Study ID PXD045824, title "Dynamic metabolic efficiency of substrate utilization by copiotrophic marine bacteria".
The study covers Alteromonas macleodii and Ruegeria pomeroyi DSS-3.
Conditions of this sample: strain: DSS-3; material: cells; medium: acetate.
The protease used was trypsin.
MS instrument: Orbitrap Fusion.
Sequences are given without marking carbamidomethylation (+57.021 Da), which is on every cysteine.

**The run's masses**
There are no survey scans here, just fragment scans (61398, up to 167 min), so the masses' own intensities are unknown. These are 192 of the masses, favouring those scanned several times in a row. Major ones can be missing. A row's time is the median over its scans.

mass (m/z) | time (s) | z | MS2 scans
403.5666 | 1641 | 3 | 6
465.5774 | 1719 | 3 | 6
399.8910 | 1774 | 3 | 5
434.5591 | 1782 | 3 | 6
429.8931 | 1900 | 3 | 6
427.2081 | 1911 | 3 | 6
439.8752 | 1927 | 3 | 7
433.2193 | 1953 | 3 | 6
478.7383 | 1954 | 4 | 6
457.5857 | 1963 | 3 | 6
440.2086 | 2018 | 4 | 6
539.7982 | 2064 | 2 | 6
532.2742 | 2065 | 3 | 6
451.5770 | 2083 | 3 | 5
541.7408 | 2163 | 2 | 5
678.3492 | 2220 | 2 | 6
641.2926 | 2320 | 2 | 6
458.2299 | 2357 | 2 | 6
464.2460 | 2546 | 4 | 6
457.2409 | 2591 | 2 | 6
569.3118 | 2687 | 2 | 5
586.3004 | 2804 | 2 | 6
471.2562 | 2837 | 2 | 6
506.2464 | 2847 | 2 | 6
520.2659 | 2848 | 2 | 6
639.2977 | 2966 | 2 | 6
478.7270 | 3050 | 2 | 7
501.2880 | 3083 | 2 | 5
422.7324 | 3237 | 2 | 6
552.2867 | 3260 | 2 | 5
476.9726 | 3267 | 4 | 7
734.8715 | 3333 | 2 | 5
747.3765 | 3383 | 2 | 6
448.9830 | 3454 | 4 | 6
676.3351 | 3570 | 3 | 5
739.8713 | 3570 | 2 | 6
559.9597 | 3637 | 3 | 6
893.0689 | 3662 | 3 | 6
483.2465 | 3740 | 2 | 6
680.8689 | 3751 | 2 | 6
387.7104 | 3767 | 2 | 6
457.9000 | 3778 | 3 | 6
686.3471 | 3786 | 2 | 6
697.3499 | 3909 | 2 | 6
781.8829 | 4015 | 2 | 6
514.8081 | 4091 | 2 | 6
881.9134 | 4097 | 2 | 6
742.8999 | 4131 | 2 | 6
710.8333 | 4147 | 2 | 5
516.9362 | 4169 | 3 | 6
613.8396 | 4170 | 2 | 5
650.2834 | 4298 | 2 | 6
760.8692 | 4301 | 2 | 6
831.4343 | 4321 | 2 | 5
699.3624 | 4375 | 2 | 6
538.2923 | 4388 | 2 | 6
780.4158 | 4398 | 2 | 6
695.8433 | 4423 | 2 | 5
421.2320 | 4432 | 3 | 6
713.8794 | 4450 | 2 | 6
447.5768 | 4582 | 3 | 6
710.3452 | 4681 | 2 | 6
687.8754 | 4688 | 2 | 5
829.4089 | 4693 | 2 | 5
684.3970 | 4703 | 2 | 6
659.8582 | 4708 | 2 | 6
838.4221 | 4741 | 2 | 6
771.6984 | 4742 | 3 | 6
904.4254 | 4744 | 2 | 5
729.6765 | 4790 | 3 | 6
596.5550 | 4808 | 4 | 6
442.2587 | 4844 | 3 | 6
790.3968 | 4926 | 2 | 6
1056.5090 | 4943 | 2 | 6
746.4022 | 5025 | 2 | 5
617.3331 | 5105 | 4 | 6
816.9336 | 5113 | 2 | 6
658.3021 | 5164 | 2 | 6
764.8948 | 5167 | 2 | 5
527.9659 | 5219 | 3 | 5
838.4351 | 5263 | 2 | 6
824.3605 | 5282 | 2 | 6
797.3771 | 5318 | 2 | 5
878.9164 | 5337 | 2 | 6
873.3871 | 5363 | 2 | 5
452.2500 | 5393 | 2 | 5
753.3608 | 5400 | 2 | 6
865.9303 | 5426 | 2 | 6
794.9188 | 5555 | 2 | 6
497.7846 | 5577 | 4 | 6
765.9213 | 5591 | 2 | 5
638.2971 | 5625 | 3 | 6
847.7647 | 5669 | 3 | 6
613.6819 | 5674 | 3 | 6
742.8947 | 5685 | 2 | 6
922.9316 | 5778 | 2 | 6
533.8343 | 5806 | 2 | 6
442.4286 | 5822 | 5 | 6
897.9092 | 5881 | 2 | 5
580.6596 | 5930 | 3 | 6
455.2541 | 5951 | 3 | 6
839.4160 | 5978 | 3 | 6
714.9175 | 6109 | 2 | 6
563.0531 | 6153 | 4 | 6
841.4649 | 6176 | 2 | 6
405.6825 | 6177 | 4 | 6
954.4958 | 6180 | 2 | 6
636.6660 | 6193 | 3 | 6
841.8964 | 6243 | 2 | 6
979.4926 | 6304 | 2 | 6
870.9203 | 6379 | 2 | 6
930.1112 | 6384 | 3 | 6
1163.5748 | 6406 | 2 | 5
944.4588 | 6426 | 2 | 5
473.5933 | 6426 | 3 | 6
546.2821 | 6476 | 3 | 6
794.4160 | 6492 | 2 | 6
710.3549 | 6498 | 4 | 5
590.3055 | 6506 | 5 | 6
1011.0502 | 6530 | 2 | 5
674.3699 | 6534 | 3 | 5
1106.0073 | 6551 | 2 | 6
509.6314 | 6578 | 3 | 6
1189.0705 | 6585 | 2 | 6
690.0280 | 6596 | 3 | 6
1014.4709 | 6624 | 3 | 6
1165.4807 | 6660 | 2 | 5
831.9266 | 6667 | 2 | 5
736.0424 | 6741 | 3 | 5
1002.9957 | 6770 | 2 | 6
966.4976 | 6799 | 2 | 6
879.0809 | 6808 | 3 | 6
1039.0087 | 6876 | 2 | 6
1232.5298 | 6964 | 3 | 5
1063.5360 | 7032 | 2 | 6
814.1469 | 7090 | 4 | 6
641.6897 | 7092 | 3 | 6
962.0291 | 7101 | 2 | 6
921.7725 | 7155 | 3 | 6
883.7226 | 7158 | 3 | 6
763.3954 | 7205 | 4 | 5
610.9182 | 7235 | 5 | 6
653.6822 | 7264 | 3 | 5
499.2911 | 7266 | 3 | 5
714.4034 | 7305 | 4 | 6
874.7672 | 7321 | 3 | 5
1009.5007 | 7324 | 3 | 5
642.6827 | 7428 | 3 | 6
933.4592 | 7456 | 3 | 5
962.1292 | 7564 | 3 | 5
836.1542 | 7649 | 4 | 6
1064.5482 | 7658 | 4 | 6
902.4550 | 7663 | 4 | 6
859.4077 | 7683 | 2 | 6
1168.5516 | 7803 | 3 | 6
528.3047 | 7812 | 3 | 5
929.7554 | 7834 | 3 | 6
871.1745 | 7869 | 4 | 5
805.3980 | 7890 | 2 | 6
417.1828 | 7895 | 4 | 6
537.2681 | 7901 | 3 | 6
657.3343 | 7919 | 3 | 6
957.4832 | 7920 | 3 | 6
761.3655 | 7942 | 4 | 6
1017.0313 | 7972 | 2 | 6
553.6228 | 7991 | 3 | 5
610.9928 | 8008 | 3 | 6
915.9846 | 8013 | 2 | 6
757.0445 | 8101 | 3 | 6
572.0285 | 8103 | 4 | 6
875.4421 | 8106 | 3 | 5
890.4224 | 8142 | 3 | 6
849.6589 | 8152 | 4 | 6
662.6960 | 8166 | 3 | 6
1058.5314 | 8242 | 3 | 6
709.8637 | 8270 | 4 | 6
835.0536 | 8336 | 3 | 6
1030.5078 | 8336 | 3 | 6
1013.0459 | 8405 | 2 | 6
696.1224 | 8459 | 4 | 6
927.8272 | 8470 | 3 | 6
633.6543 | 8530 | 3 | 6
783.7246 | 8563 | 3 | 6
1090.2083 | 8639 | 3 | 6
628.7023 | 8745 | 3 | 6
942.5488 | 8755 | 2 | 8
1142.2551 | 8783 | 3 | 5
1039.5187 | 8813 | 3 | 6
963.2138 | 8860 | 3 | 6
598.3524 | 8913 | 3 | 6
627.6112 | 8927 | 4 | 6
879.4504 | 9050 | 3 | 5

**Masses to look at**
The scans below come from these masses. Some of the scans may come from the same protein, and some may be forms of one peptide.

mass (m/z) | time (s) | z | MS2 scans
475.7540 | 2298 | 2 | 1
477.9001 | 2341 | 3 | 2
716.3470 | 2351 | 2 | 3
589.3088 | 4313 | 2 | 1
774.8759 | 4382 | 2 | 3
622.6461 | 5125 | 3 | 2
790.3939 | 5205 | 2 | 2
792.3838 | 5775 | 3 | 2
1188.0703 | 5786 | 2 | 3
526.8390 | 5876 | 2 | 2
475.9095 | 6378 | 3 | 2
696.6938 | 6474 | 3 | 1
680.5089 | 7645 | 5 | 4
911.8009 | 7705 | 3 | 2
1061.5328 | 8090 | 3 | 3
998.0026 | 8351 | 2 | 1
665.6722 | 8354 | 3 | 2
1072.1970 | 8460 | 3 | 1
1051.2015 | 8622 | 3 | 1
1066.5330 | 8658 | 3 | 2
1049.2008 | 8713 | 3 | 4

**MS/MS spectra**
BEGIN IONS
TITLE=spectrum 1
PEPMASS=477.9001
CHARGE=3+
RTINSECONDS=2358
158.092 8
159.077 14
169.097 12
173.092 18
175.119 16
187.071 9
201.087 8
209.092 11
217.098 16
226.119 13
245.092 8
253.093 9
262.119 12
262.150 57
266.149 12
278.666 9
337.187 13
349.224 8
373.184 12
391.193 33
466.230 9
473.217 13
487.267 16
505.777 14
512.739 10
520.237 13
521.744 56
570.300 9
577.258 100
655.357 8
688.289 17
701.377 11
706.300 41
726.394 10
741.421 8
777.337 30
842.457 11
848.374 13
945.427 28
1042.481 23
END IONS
Identified fragments:
* 158.09 = y1-NH3
* 159.08 = int. EG-CO
* 169.10 = int. PA
* 173.09 = int. AE-CO
* 175.12 = y1
* 187.07 = int. EG
* 201.09 = int. AE
* 245.09 = b2-NH3
* 262.12 = b2
* 262.15 = y2
* 266.15 = int. PPA
* 337.19 = int. PPAA
* 373.18 = b3-NH3
* 391.19 = y3
* 466.23 = int. PPAAE
* 473.22 = y9++
* 487.27 = b4
* 512.74 = b10-NH3++
* 520.24 = y4
* 521.74 = y10++
* 577.26 = y5
* 655.36 = b6
* 688.29 = y6-H2O
* 706.30 = y6
* 726.39 = b7
* 777.34 = y7
* 848.37 = y8
* 945.43 = y9
* 1042.48 = y10
ID: FNKPPAAEGEESR
Confidence in the match: near certain, 99%
Source protein: Pterin-binding enzyme domain protein (SPO1863, Q5LSA5)

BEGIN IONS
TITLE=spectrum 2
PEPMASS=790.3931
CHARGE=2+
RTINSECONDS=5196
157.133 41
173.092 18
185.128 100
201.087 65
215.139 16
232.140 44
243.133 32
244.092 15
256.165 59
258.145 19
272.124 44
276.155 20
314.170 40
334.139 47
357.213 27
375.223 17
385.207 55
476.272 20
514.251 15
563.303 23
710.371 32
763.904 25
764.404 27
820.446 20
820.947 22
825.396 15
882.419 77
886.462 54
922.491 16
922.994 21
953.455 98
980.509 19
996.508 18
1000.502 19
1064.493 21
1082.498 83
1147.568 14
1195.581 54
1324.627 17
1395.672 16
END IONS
Identified fragments:
* 157.13 = a2
* 173.09 = int. AE-CO
* 185.13 = b2
* 201.09 = int. AE
* 215.14 = int. EL-CO
* 243.13 = int. EL
* 244.09 = int. AGD
* 256.17 = b3
* 258.15 = y2-H2O
* 272.12 = int. AAE
* 276.16 = y2
* 314.17 = int. AEL
* 357.21 = y3-H2O
* 375.22 = y3
* 385.21 = b4
* 476.27 = y4
* 563.30 = y5
* 710.37 = y6
* 825.40 = y7
* 882.42 = y8
* 953.46 = y9
* 1064.49 = y10-H2O
* 1082.50 = y10
* 1195.58 = y11
* 1324.63 = y12
* 1395.67 = y13
ID: LAAELEAGDFSTVEK
Confidence in the match: near certain, 99%
Source protein: Pterin-binding enzyme domain protein (SPO1863, Q5LSA5)
Likely interfering peptide: FADVFNPATGDVQAK (2+), giving b3 334.14, y9 886.46, y10 1000.50, y11 1147.57

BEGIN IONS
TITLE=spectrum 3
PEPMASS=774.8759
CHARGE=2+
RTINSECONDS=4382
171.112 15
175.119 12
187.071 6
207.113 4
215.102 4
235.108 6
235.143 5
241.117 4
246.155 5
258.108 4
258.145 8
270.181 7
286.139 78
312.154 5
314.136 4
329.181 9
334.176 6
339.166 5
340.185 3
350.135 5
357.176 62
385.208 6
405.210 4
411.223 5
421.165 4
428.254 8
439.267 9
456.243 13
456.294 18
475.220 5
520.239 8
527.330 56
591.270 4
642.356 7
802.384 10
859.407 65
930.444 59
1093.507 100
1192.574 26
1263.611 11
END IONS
Identified fragments:
* 171.11 = int. VA
* 175.12 = y1
* 187.07 = b2
* 207.11 = int. YA-CO
* 215.10 = int. DV
* 235.11 = int. YA
* 246.16 = y2
* 258.15 = a3
* 270.18 = int. VAV
* 286.14 = b3
* 329.18 = a4
* 334.18 = int. AVY
* 339.17 = b4-H2O
* 357.18 = b4
* 385.21 = int. DVAV
* 405.21 = int. AVYA
* 439.27 = y4-NH3
* 456.24 = b5
* 456.29 = y4
* 527.33 = y5
* 642.36 = y6
* 802.38 = y7
* 859.41 = y8
* 930.44 = y9
* 1093.51 = y10
* 1192.57 = y11
* 1263.61 = y12
ID: ADVAVYAGCDAPIAR
Confidence in the match: near certain, 99%
Source protein: Inosine-uridine preferring nucleoside hydrolase (iunH, Q5LQL8)

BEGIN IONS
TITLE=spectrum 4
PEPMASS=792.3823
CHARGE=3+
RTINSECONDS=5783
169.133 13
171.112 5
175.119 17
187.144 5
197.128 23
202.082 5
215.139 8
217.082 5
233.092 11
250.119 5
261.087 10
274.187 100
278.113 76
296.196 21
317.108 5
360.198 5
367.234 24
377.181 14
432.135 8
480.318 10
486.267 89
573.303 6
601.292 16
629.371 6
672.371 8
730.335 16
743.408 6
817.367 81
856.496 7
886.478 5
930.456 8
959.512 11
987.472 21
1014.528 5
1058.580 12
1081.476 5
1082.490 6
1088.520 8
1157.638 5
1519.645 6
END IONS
Identified fragments:
* 169.13 = int. VP-CO
* 171.11 = int. VA
* 175.12 = y1
* 197.13 = int. VP
* 202.08 = int. SN
* 217.08 = int. DT
* 250.12 = a2
* 261.09 = b2-NH3
* 274.19 = y2
* 278.11 = b2
* 296.20 = int. VPV
* 317.11 = int. SND
* 367.23 = int. PVVA
* 377.18 = b3
* 432.14 = int. SNDD
* 480.32 = int. PVVAI
* 486.27 = y4
* 573.30 = b5
* 601.29 = y5
* 672.37 = b6
* 730.34 = y6
* 743.41 = b7
* 817.37 = y7
* 856.50 = b8
* 930.46 = y8
* 987.47 = y9
* 1088.52 = y10
* 1519.65 = y14
ID: YNVPVVAISNDDTGISEDPDVR
Confidence in the match: near certain, 99%
Source protein: Pterin-binding enzyme domain protein (SPO1863, Q5LSA5)

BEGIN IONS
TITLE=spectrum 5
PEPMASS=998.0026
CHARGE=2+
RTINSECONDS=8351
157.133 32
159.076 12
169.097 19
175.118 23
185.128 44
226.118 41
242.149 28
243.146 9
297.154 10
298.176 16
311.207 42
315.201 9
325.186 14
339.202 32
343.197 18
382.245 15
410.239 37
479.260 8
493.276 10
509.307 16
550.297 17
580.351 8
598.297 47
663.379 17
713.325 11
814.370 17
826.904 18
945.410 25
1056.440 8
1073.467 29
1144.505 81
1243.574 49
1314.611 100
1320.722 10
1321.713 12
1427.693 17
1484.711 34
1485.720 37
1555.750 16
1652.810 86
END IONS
Identified fragments:
* 157.13 = a2
* 159.08 = int. GT
* 169.10 = int. PA
* 175.12 = y1
* 185.13 = b2
* 226.12 = int. PAG
* 242.15 = b3
* 315.20 = a4
* 325.19 = b4-H2O
* 339.20 = int. PAGI
* 343.20 = b4
* 410.24 = int. PAGIA
* 493.28 = b6-H2O
* 509.31 = int. PAGIAV
* 550.30 = b7-H2O
* 598.30 = y4
* 663.38 = b8-H2O
* 713.33 = y5
* 814.37 = y6
* 826.90 = y15++
* 945.41 = y7
* 1056.44 = y8-NH3
* 1073.47 = y8
* 1144.51 = y9
* 1243.57 = y10
* 1314.61 = y11
* 1427.69 = y12
* 1484.71 = y13
* 1485.72 = y13 iso1
* 1555.75 = y14
* 1652.81 = y15
ID: ALGTPAGIAVAQMTDFFER
Confidence in the match: near certain, 99%
Source protein: Inosine-uridine preferring nucleoside hydrolase (iunH, Q5LQL8)

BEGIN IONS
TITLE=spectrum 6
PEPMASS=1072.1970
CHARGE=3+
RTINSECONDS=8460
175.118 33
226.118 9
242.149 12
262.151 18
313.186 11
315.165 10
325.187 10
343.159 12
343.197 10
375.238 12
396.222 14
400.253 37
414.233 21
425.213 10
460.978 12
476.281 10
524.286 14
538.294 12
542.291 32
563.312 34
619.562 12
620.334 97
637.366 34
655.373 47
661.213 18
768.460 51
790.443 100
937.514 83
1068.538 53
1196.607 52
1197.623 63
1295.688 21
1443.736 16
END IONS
Identified fragments:
* 175.12 = y1
* 242.15 = b3
* 262.15 = y2
* 313.19 = int. AAGI
* 315.17 = int. GLGS
* 325.19 = b4-H2O
* 343.20 = b4
* 375.24 = y3
* 396.22 = b5-H2O
* 414.23 = b5
* 476.28 = y4
* 524.29 = b7-H2O
* 542.29 = b7
* 563.31 = y5
* 620.33 = y6
* 637.37 = b8-H2O
* 655.37 = b8
* 661.21 = int. PEGM[Oxidation]DD
* 768.46 = b9
* 790.44 = y8
* 937.51 = y9
* 1068.54 = y10
* 1196.61 = y11
ID: AAVTAAGIILPEGM[Oxidation]DDETFVQMFGLGSTLSR as its M+1 isotope
Confidence in the match: near certain, 98%
Source protein: Pterin-binding enzyme domain protein (SPO1863, Q5LSA5)

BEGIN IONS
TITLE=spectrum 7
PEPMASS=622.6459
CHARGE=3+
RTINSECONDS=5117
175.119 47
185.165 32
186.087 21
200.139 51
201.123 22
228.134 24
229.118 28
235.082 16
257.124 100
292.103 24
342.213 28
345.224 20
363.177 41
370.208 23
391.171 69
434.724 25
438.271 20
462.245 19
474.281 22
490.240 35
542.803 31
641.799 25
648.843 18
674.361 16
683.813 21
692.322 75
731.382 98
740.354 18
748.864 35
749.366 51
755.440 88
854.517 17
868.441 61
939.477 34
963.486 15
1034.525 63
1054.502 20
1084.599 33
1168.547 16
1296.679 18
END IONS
Identified fragments:
* 175.12 = y1
* 186.09 = int. AN
* 200.14 = int. NL-CO
* 228.13 = int. NL
* 257.12 = b3
* 342.21 = a4
* 370.21 = b4
* 434.72 = y7++
* 474.28 = y3
* 641.80 = y11++
* 674.36 = y5
* 683.81 = y12-NH3++
* 692.32 = y12++
* 731.38 = y6
* 740.35 = y13-NH3++
* 748.86 = y13++
* 749.37 = y13++ iso1
* 868.44 = y7
* 939.48 = y8
* 1054.50 = y9
* 1168.55 = y10
ID: AANLLTNNDAHGAEWIR
Confidence in the match: near certain, 99%
Source protein: Pterin-binding enzyme domain protein (SPO1863, Q5LSA5)

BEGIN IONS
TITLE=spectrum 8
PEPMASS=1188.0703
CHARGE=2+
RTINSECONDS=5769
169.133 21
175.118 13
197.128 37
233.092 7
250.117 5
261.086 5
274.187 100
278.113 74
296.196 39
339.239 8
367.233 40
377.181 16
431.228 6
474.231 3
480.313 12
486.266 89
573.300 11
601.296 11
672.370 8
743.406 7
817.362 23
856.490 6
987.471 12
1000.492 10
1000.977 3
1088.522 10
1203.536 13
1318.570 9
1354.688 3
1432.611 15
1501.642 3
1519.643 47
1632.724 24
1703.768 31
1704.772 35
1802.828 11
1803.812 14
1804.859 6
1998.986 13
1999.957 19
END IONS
Same neutral mass as scan 4, in a different charge state and at about the same time. Recurring here: that scan's y1, y2, y4, y5, y7, y9, y10 and y14.
Identified fragments:
* 169.13 = int. VP-CO
* 175.12 = y1
* 197.13 = int. VP
* 250.12 = a2
* 261.09 = b2-NH3
* 274.19 = y2
* 278.11 = b2
* 296.20 = int. VPV
* 367.23 = int. PVVA
* 377.18 = b3
* 474.23 = b4
* 480.31 = int. PVVAI
* 486.27 = y4
* 573.30 = b5
* 601.30 = y5
* 672.37 = b6
* 743.41 = b7
* 817.36 = y7
* 856.49 = b8
* 987.47 = y9
* 1088.52 = y10
* 1203.54 = y11
* 1318.57 = y12
* 1432.61 = y13
* 1501.64 = y14-H2O
* 1519.64 = y14
* 1632.72 = y15
* 1703.77 = y16
* 1704.77 = y16 iso1
* 1802.83 = y17
ID: YNVPVVAISNDDTGISEDPDVR
Confidence in the match: near certain, 99%
Source protein: Pterin-binding enzyme domain protein (SPO1863, Q5LSA5)

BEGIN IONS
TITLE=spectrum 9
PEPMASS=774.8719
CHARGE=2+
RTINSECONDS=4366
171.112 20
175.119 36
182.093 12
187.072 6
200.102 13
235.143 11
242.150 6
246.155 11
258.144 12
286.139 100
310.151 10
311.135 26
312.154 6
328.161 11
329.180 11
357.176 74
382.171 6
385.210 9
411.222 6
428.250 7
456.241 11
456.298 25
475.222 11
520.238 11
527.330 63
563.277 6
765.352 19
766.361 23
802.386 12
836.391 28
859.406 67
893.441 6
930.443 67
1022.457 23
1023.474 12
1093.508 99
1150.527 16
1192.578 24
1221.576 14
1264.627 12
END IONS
Same precursor as scan 3 and at about the same time. Shared peaks include that scan's y1, y2, y5, y7, y8, y9, y10 and y11.
Identified fragments:
* 171.11 = int. VA
* 175.12 = y1
* 187.07 = b2
* 246.16 = y2
* 258.14 = a3
* 286.14 = b3
* 329.18 = a4
* 357.18 = b4
* 385.21 = int. DVAV
* 428.25 = a5
* 456.24 = b5
* 527.33 = y5
* 766.36 = parent-NH3++
* 802.39 = y7
* 859.41 = y8
* 930.44 = y9
* 1093.51 = y10
* 1192.58 = y11
ID: ADVAVYAGCDAPIAR
Confidence in the match: very likely, 90%
Source protein: Inosine-uridine preferring nucleoside hydrolase (iunH, Q5LQL8)

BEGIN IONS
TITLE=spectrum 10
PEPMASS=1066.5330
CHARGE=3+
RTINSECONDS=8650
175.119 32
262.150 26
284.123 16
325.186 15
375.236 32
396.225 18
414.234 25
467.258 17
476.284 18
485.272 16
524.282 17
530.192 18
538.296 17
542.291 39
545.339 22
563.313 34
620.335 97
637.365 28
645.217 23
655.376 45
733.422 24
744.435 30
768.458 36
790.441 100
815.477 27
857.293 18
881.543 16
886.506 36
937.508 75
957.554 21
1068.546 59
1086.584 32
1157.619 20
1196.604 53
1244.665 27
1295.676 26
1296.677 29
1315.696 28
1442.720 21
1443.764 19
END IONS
Identified fragments:
* 175.12 = y1
* 262.15 = y2
* 284.12 = int. PEG
* 325.19 = b4-H2O
* 375.24 = y3
* 396.23 = b5-H2O
* 414.23 = b5
* 467.26 = b6-H2O
* 476.28 = y4
* 485.27 = b6
* 524.28 = b7-H2O
* 530.19 = int. PEGMD
* 542.29 = b7
* 563.31 = y5
* 620.34 = y6
* 637.37 = b8-H2O
* 645.22 = int. PEGMDD
* 655.38 = b8
* 733.42 = y7
* 768.46 = b9
* 790.44 = y8
* 881.54 = b10
* 937.51 = y9
* 1068.55 = y10
* 1196.60 = y11
* 1295.68 = y12
* 1296.68 = y12 iso1
ID: AAVTAAGIILPEGMDDETFVQMFGLGSTLSR
Confidence in the match: near certain, 99%
Source protein: Pterin-binding enzyme domain protein (SPO1863, Q5LSA5)

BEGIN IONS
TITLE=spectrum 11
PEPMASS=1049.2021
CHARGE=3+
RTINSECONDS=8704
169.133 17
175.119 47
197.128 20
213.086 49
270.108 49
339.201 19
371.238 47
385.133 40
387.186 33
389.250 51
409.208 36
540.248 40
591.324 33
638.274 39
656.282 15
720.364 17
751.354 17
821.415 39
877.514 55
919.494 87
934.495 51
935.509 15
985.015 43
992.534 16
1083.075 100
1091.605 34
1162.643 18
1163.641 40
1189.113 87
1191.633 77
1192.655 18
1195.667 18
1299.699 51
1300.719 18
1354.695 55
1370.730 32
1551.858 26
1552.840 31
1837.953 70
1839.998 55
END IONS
Identified fragments:
* 169.13 = int. PV-CO
* 175.12 = y1
* 197.13 = int. PV
* 213.09 = int. PD
* 270.11 = int. DGP
* 339.20 = int. PLQ
* 371.24 = y3-H2O
* 385.13 = int. DGPD
* 387.19 = b4
* 389.25 = y3
* 409.21 = int. PDPV
* 540.25 = int. PDPVM
* 638.27 = b7-H2O
* 656.28 = b7
* 751.35 = b8-H2O
* 877.51 = y7
* 919.49 = y16++
* 985.02 = y17++
* 992.53 = y8
* 1083.08 = y19++
* 1091.61 = y9
* 1162.64 = y10
* 1189.11 = y21++
* 1299.70 = y11
* 1370.73 = y12
* 1837.95 = y16
ID: TGLDGPDLPDPVMPLQEAHAVDFIIDTLR
Confidence in the match: near certain, 99%
Source protein: Inosine-uridine preferring nucleoside hydrolase (iunH, Q5LQL8)

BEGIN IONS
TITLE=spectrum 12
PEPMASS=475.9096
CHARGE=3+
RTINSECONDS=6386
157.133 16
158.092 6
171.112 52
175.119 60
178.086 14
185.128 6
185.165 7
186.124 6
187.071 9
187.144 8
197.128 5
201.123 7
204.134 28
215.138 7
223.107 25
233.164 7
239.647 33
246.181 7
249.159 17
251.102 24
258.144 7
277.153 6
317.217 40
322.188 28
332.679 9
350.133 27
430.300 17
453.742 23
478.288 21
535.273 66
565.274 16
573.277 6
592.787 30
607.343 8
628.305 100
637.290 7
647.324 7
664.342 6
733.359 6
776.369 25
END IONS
Identified fragments:
* 157.13 = int. IA-CO
* 158.09 = y1-NH3
* 171.11 = b2
* 175.12 = y1
* 185.13 = int. IA
* 187.07 = int. AD
* 239.65 = y3++
* 249.16 = int. YI-CO
* 277.15 = int. YI
* 332.68 = y5++
* 350.13 = int. ADY
* 453.74 = y7++
* 478.29 = y3
* 535.27 = y8++
* 592.79 = y9++
* 628.31 = y10++
* 647.32 = y5-NH3
* 776.37 = y6-NH3
ID: GIADYIEADFRR
Confidence in the match: near certain, 99%
Source protein: Ornithine cyclodeaminase (arcB, Q5LRK6)

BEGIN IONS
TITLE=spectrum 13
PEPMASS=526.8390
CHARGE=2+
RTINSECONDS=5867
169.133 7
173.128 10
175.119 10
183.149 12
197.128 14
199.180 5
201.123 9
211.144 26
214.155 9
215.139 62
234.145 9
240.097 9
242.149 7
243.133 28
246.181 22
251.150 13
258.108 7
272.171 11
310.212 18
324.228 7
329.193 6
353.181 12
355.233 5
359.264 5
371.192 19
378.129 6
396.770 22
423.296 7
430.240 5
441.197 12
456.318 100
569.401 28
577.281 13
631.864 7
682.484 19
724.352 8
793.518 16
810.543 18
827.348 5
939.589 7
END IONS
Identified fragments:
* 183.15 = int. LP-CO
* 211.14 = int. LP
* 214.16 = int. QI-CO
* 215.14 = a2
* 240.10 = int. EQ-H2O
* 242.15 = int. QI
* 243.13 = b2
* 246.18 = y2
* 258.11 = int. EQ
* 310.21 = int. PLV
* 324.23 = int. ILP
* 353.18 = b3-H2O
* 355.23 = int. QIL
* 359.26 = y3
* 371.19 = b3
* 423.30 = int. LPLV
* 456.32 = y4
* 569.40 = y5
* 682.48 = y6
* 793.52 = y7-NH3
* 810.54 = y7
* 939.59 = y8
ID: LEQILPLVK
Confidence in the match: near certain, 99%
Source protein: Pterin-binding enzyme domain protein (SPO1863, Q5LSA5)

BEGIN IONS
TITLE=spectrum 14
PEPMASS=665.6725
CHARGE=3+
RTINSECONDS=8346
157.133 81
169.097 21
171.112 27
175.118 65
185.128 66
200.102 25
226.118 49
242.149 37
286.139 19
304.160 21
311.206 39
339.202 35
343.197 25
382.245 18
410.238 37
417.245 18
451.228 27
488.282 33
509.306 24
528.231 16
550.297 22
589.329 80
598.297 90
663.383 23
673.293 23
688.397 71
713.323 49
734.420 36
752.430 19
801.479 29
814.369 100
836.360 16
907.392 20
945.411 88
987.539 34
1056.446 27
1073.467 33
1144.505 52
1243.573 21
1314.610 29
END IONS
Same neutral mass as scan 5, in a different charge state and at about the same time. Shared peaks include that scan's y4, y5, y6, y7, y8, y9, y10 and y11.
Identified fragments:
* 157.13 = a2
* 169.10 = int. PA
* 171.11 = int. LG
* 175.12 = y1
* 185.13 = b2
* 200.10 = int. AQ
* 226.12 = y3++
* 242.15 = b3
* 304.16 = y2
* 339.20 = int. PAGI
* 343.20 = b4
* 410.24 = int. PAGIA
* 451.23 = y3
* 509.31 = int. PAGIAV
* 528.23 = y8-H2O++
* 550.30 = b7-H2O
* 598.30 = y4
* 663.38 = b8-H2O
* 713.32 = y5
* 734.42 = b9-H2O
* 752.43 = b9
* 814.37 = y6
* 945.41 = y7
* 1056.45 = y8-NH3
* 1073.47 = y8
* 1144.51 = y9
* 1243.57 = y10
* 1314.61 = y11
ID: ALGTPAGIAVAQMTDFFER
Confidence in the match: near certain, 99%
Source protein: Inosine-uridine preferring nucleoside hydrolase (iunH, Q5LQL8)
Likely interfering peptide: VGCAADVYAVDALVTAIER (3+), giving y3 417.25, y4 488.28, y5 589.33, b7 673.29, y6 688.40, y7 801.48, b8 836.36, b9 907.39, y9 987.54

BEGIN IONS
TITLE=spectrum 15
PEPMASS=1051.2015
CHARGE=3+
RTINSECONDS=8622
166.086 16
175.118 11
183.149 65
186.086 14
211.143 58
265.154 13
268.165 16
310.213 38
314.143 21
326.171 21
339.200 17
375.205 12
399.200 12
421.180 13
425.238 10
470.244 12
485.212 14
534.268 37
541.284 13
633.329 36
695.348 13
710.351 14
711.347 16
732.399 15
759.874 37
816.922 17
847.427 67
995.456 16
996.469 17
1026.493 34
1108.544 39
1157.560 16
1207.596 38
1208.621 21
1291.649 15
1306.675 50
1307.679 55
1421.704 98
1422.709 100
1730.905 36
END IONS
Identified fragments:
* 166.09 = y1
* 265.15 = y2
* 268.17 = int. GIP
* 310.21 = int. PLV
* 314.14 = int. GQQ
* 326.17 = int. DPL
* 339.20 = int. GIPA
* 375.21 = y3-H2O
* 421.18 = int. PAHD
* 425.24 = int. VDPL
* 470.24 = int. PIGAM
* 534.27 = int. PAHDI
* 633.33 = int. PAHDIV
* 711.35 = b14++
* 759.87 = b15++
* 995.46 = b10
* 1108.54 = b11
* 1207.60 = b12
* 1306.68 = b13
* 1307.68 = b13 iso1
* 1421.70 = b14
* 1422.71 = b14 iso1
* 1730.91 = b17
ID: AADFGIPAHDIVVDPLVMPIGAMATAGQQVF
Confidence in the match: very likely, 90%
Source protein: Pterin-binding enzyme domain protein (SPO1863, Q5LSA5)

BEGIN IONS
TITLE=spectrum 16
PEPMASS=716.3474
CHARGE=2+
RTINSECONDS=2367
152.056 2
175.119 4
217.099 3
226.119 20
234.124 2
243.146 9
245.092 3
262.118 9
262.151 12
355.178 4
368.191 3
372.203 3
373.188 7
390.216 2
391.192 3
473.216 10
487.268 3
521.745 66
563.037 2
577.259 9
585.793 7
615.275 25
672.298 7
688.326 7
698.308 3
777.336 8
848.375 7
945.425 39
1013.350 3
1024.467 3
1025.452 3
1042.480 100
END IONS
Same neutral mass as scan 1, in a different charge state and at about the same time. The peaks in common include that scan's y3, y5, y7, y8, y9, y9++, y10 and y10++.
Identified fragments:
* 175.12 = y1
* 234.12 = a2
* 243.15 = int. NK
* 245.09 = b2-NH3
* 262.12 = b2
* 262.15 = y2
* 372.20 = b3-H2O
* 373.19 = b3-NH3
* 390.22 = b3
* 391.19 = y3
* 473.22 = y9++
* 487.27 = b4
* 521.75 = y10++
* 577.26 = y5
* 585.79 = y11++
* 777.34 = y7
* 848.38 = y8
* 945.43 = y9
* 1024.47 = b10-NH3
* 1025.45 = y10-NH3
* 1042.48 = y10
ID: FNKPPAAEGEESR
Confidence in the match: near certain, 99%
Source protein: Pterin-binding enzyme domain protein (SPO1863, Q5LSA5)

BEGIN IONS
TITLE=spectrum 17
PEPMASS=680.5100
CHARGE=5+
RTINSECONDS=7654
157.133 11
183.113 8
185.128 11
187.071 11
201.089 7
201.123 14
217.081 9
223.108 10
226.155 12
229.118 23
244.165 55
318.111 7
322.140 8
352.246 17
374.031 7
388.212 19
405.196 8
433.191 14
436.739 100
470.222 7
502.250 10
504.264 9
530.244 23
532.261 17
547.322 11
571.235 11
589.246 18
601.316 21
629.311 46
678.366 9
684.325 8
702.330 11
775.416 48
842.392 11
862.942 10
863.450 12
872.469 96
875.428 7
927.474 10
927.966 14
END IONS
Identified fragments: -
ID: not identified

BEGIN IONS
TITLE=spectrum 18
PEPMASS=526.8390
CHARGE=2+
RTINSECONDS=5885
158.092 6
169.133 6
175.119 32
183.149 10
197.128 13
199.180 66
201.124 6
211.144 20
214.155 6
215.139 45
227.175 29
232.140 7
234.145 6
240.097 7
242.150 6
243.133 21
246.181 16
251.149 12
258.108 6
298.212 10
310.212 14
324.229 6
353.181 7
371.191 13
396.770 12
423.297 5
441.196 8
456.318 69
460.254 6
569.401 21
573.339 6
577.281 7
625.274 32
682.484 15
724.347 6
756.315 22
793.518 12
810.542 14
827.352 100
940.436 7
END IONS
Same precursor as scan 13 and at about the same time. Shared peaks include scan 13's b2, b3, y2, y4, y5, y6 and y7.
Identified fragments:
* 215.14 = a2
* 243.13 = b2
* 246.18 = y2
* 310.21 = int. PLV
* 324.23 = int. ILP
* 353.18 = b3-H2O
* 371.19 = b3
* 423.30 = int. LPLV
* 456.32 = y4
* 569.40 = y5
* 682.48 = y6
* 793.52 = y7-NH3
* 810.54 = y7
ID: LEQILPLVK
Confidence in the match: near certain, 99%
Source protein: Pterin-binding enzyme domain protein (SPO1863, Q5LSA5)
Likely interfering peptide: LIAMGFMDR (2+), giving y1 175.12, b2 227.18, b3 298.21, y5 625.27, y6 756.32, y7 827.35, y8 940.44

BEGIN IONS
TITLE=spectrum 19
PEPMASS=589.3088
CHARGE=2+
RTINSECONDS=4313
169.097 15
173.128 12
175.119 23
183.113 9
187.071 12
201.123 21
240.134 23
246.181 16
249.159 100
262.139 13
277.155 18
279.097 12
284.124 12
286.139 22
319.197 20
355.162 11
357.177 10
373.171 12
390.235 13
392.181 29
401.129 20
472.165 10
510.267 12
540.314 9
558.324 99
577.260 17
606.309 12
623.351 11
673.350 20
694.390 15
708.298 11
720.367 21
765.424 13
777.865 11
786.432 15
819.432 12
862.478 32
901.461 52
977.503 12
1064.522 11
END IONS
Identified fragments:
* 169.10 = int. PA
* 201.12 = y2-NH3
* 240.13 = int. PAA
* 249.16 = a2
* 277.16 = b2
* 279.10 = int. YD
* 284.12 = int. DPA
* 319.20 = y3
* 355.16 = int. DPAA
* 390.24 = y4
* 392.18 = b3
* 540.31 = y6-H2O
* 558.32 = y6
* 673.35 = y7
* 786.43 = y8
* 901.46 = y9
* 1064.52 = y10
ID: LYDIDPAATAK
Confidence in the match: near certain, 99%
Source protein: Ornithine cyclodeaminase (arcB, Q5LRK6)

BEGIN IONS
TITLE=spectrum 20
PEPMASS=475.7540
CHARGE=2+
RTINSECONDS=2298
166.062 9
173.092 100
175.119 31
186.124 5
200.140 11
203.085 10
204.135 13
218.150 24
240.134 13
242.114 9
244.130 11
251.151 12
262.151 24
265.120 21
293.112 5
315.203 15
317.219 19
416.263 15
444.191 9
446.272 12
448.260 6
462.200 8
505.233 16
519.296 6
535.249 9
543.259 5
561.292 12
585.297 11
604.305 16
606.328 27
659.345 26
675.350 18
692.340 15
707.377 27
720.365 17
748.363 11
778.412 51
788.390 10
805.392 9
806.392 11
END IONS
Identified fragments:
* 173.09 = b2
* 200.14 = y2-H2O
* 218.15 = y2
* 244.13 = b3
* 317.22 = y3
* 448.26 = y4
* 519.30 = y5
* 606.33 = y6
* 707.38 = y7
* 778.41 = y8
ID: TAATSAMVAK
Confidence in the match: near certain, 99%
Source protein: Ornithine cyclodeaminase (arcB, Q5LRK6)

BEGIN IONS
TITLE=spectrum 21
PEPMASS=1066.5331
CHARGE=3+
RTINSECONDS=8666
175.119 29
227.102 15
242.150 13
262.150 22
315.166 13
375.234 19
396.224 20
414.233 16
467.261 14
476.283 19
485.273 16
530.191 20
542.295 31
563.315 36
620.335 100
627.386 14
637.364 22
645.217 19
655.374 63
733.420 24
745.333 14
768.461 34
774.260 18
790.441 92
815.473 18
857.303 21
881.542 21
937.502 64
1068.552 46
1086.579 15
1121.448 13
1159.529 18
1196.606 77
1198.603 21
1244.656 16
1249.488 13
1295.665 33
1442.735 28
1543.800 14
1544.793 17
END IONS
The same precursor as scan 10 and at about the same time. Recurring here: that scan's y5, y6, y7, y8, y9, y10, y11 and y12.
Identified fragments:
* 175.12 = y1
* 227.10 = int. PE
* 242.15 = b3
* 262.15 = y2
* 315.17 = int. GLGS
* 375.23 = y3
* 396.22 = b5-H2O
* 414.23 = b5
* 467.26 = b6-H2O
* 476.28 = y4
* 485.27 = b6
* 530.19 = int. PEGMD
* 542.30 = b7
* 563.32 = y5
* 620.34 = y6
* 627.39 = a8
* 637.36 = b8-H2O
* 645.22 = int. PEGMDD
* 655.37 = b8
* 733.42 = y7
* 768.46 = b9
* 790.44 = y8
* 881.54 = b10
* 937.50 = y9
* 1068.55 = y10
* 1196.61 = y11
* 1295.67 = y12
* 1442.74 = y13
* 1543.80 = y14
* 1544.79 = y14 iso1
ID: AAVTAAGIILPEGMDDETFVQMFGLGSTLSR
Confidence in the match: near certain, 99%
Source protein: Pterin-binding enzyme domain protein (SPO1863, Q5LSA5)

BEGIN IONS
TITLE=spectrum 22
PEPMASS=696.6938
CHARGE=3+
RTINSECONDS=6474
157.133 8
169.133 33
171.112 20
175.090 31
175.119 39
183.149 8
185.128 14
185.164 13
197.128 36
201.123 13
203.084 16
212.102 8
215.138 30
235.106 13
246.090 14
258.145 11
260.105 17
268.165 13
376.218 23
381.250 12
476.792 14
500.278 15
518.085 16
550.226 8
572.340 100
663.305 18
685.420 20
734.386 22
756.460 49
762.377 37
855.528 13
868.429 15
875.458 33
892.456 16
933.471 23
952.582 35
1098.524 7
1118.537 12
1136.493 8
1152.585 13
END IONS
Identified fragments:
* 175.09 = a2
* 203.08 = b2
* 258.15 = y2-NH3
* 260.11 = b3
* 268.17 = int. PVA
* 376.22 = y3
* 381.25 = int. PVAL
* 476.79 = y9++
* 572.34 = y5
* 685.42 = y6
* 756.46 = y7
* 855.53 = y8
* 952.58 = y9
* 1136.49 = b12
ID: AMGAGMTSAIMNPVALPVTQK
Confidence in the match: very likely, 90%
Source protein: Pterin-binding enzyme domain protein (SPO1863, Q5LSA5)

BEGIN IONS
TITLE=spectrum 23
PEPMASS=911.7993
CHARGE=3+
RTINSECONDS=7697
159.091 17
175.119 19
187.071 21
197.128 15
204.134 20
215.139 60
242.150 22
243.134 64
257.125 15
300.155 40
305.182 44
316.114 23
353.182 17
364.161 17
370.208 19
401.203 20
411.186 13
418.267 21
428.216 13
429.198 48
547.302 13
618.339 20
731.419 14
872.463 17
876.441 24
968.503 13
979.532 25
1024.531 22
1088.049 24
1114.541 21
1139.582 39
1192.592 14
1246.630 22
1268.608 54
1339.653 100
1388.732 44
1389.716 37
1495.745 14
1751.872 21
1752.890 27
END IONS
Identified fragments:
* 159.09 = immonium W
* 187.07 = int. EG
* 197.13 = int. PV
* 204.13 = y2
* 215.14 = a2
* 242.15 = int. IQ
* 243.13 = b2
* 257.13 = int. QQ
* 300.16 = b3
* 305.18 = y3
* 316.11 = int. EGE
* 364.16 = int. PEH
* 370.21 = int. IQQ
* 401.20 = a4
* 411.19 = b4-H2O
* 418.27 = y4
* 428.22 = int. GEIQ
* 429.20 = b4
* 876.44 = y15++
* 968.50 = y17++
* 1088.05 = y19-NH3++
* 1192.59 = y10
* 1388.73 = y12
* 1751.87 = y15
ID: IEGEIQQLAPEHPVTEMWQVITGK
Confidence in the match: very likely, 90%
Source protein: Ornithine cyclodeaminase (arcB, Q5LRK6)

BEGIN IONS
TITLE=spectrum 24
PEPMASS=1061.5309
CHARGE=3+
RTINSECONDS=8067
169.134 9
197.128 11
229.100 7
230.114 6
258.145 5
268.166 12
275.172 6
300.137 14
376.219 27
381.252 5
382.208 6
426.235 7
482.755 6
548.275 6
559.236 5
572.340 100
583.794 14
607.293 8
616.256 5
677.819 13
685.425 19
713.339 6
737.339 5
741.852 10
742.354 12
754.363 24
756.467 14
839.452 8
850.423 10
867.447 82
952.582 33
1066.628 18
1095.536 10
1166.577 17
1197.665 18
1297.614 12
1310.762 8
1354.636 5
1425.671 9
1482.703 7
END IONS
Against scan 22, this peptide measures about 1094.51 Da heavier. Shared peaks include scan 22's y3, y5, y6, y7 and y9. Moved by the same mass: scan 22's b2 to 1297.61 (b12 here), b3 to 1354.64 (b13 here).
Identified fragments:
* 169.13 = int. PV-CO
* 197.13 = int. PV
* 229.10 = int. PM
* 230.11 = int. TQ
* 258.15 = y2-NH3
* 268.17 = int. PVA
* 275.17 = y2
* 300.14 = int. PMA
* 376.22 = y3
* 381.25 = int. PVAL
* 382.21 = int. NPVA
* 426.24 = int. PVTQ
* 482.76 = b9++
* 548.28 = b10++
* 559.24 = int. PMAMGA
* 572.34 = y5
* 583.79 = b11++
* 607.29 = b6
* 677.82 = b13++
* 685.43 = y6
* 713.34 = b14++
* 737.34 = b7-NH3
* 741.85 = b15++
* 742.35 = b15++ iso1
* 754.36 = b7
* 756.47 = y7
* 839.45 = a8
* 850.42 = b8-NH3
* 867.45 = b8
* 952.58 = y9
* 1066.63 = y10
* 1095.54 = b10
* 1166.58 = b11
* 1197.67 = y11
* 1297.61 = b12
* 1310.76 = y12
* 1354.64 = b13
* 1425.67 = b14
* 1482.70 = b15
ID: HGINNAFLPMAMGAGMTSAIMNPVALPVTQK
Confidence in the match: very likely, 90%
Source protein: Pterin-binding enzyme domain protein (SPO1863, Q5LSA5)

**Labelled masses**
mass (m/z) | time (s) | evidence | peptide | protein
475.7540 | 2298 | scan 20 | TAATSAMVAK | arcB
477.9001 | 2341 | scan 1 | FNKPPAAEGEESR | Pterin-binding enzyme domain protein (Q5LSA5)
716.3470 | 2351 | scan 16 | FNKPPAAEGEESR | Pterin-binding enzyme domain protein (Q5LSA5)
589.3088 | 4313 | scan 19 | LYDIDPAATAK | arcB
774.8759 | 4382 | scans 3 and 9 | ADVAVYAGCDAPIAR | iunH
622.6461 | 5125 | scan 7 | AANLLTNNDAHGAEWIR | Pterin-binding enzyme domain protein (Q5LSA5)
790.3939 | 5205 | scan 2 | LAAELEAGDFSTVEK | Pterin-binding enzyme domain protein (Q5LSA5)
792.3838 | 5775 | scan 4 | YNVPVVAISNDDTGISEDPDVR | Pterin-binding enzyme domain protein (Q5LSA5)
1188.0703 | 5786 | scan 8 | YNVPVVAISNDDTGISEDPDVR | Pterin-binding enzyme domain protein (Q5LSA5)
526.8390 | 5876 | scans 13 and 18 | LEQILPLVK | Pterin-binding enzyme domain protein (Q5LSA5)
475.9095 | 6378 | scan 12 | GIADYIEADFRR | arcB
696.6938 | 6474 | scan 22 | AMGAGMTSAIMNPVALPVTQK | Pterin-binding enzyme domain protein (Q5LSA5)
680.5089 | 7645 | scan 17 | no label | -
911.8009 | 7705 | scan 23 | IEGEIQQLAPEHPVTEMWQVITGK | arcB
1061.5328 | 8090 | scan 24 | HGINNAFLPMAMGAGMTSAIMNPVALPVTQK | Pterin-binding enzyme domain protein (Q5LSA5)
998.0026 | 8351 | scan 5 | ALGTPAGIAVAQMTDFFER | iunH
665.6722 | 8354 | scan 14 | ALGTPAGIAVAQMTDFFER | iunH
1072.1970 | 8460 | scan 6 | AAVTAAGIILPEGM[Oxidation]DDETFVQMFGLGSTLSR as its M+1 isotope | Pterin-binding enzyme domain protein (Q5LSA5)
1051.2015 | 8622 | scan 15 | AADFGIPAHDIVVDPLVMPIGAMATAGQQVF | Pterin-binding enzyme domain protein (Q5LSA5)
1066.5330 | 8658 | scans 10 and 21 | AAVTAAGIILPEGMDDETFVQMFGLGSTLSR | Pterin-binding enzyme domain protein (Q5LSA5)
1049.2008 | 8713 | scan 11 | TGLDGPDLPDPVMPLQEAHAVDFIIDTLR | iunH

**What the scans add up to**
- Scans 1, 2, 4, 6, 7, 8, 10, 13, 15, 16, 18, 21, 22 and 24: 9 peptides of Pterin-binding enzyme domain protein (SPO1863, Q5LSA5). These scans cover residues 36-50, 133-141, 143-164, 175-205, 234-264, 271-301 and 311-340 of its 353 residues.
- Scans 3, 5, 9, 11 and 14: 3 peptides of Inosine-uridine preferring nucleoside hydrolase (iunH, Q5LQL8). These scans cover residues 61-75, 87-115 and 211-229 of its 313 residues.
- Scans 12, 19, 20 and 23: 4 peptides of Ornithine cyclodeaminase (arcB, Q5LRK6). These scans cover residues 36-47, 124-133, 170-180 and 265-288 of its 354 residues.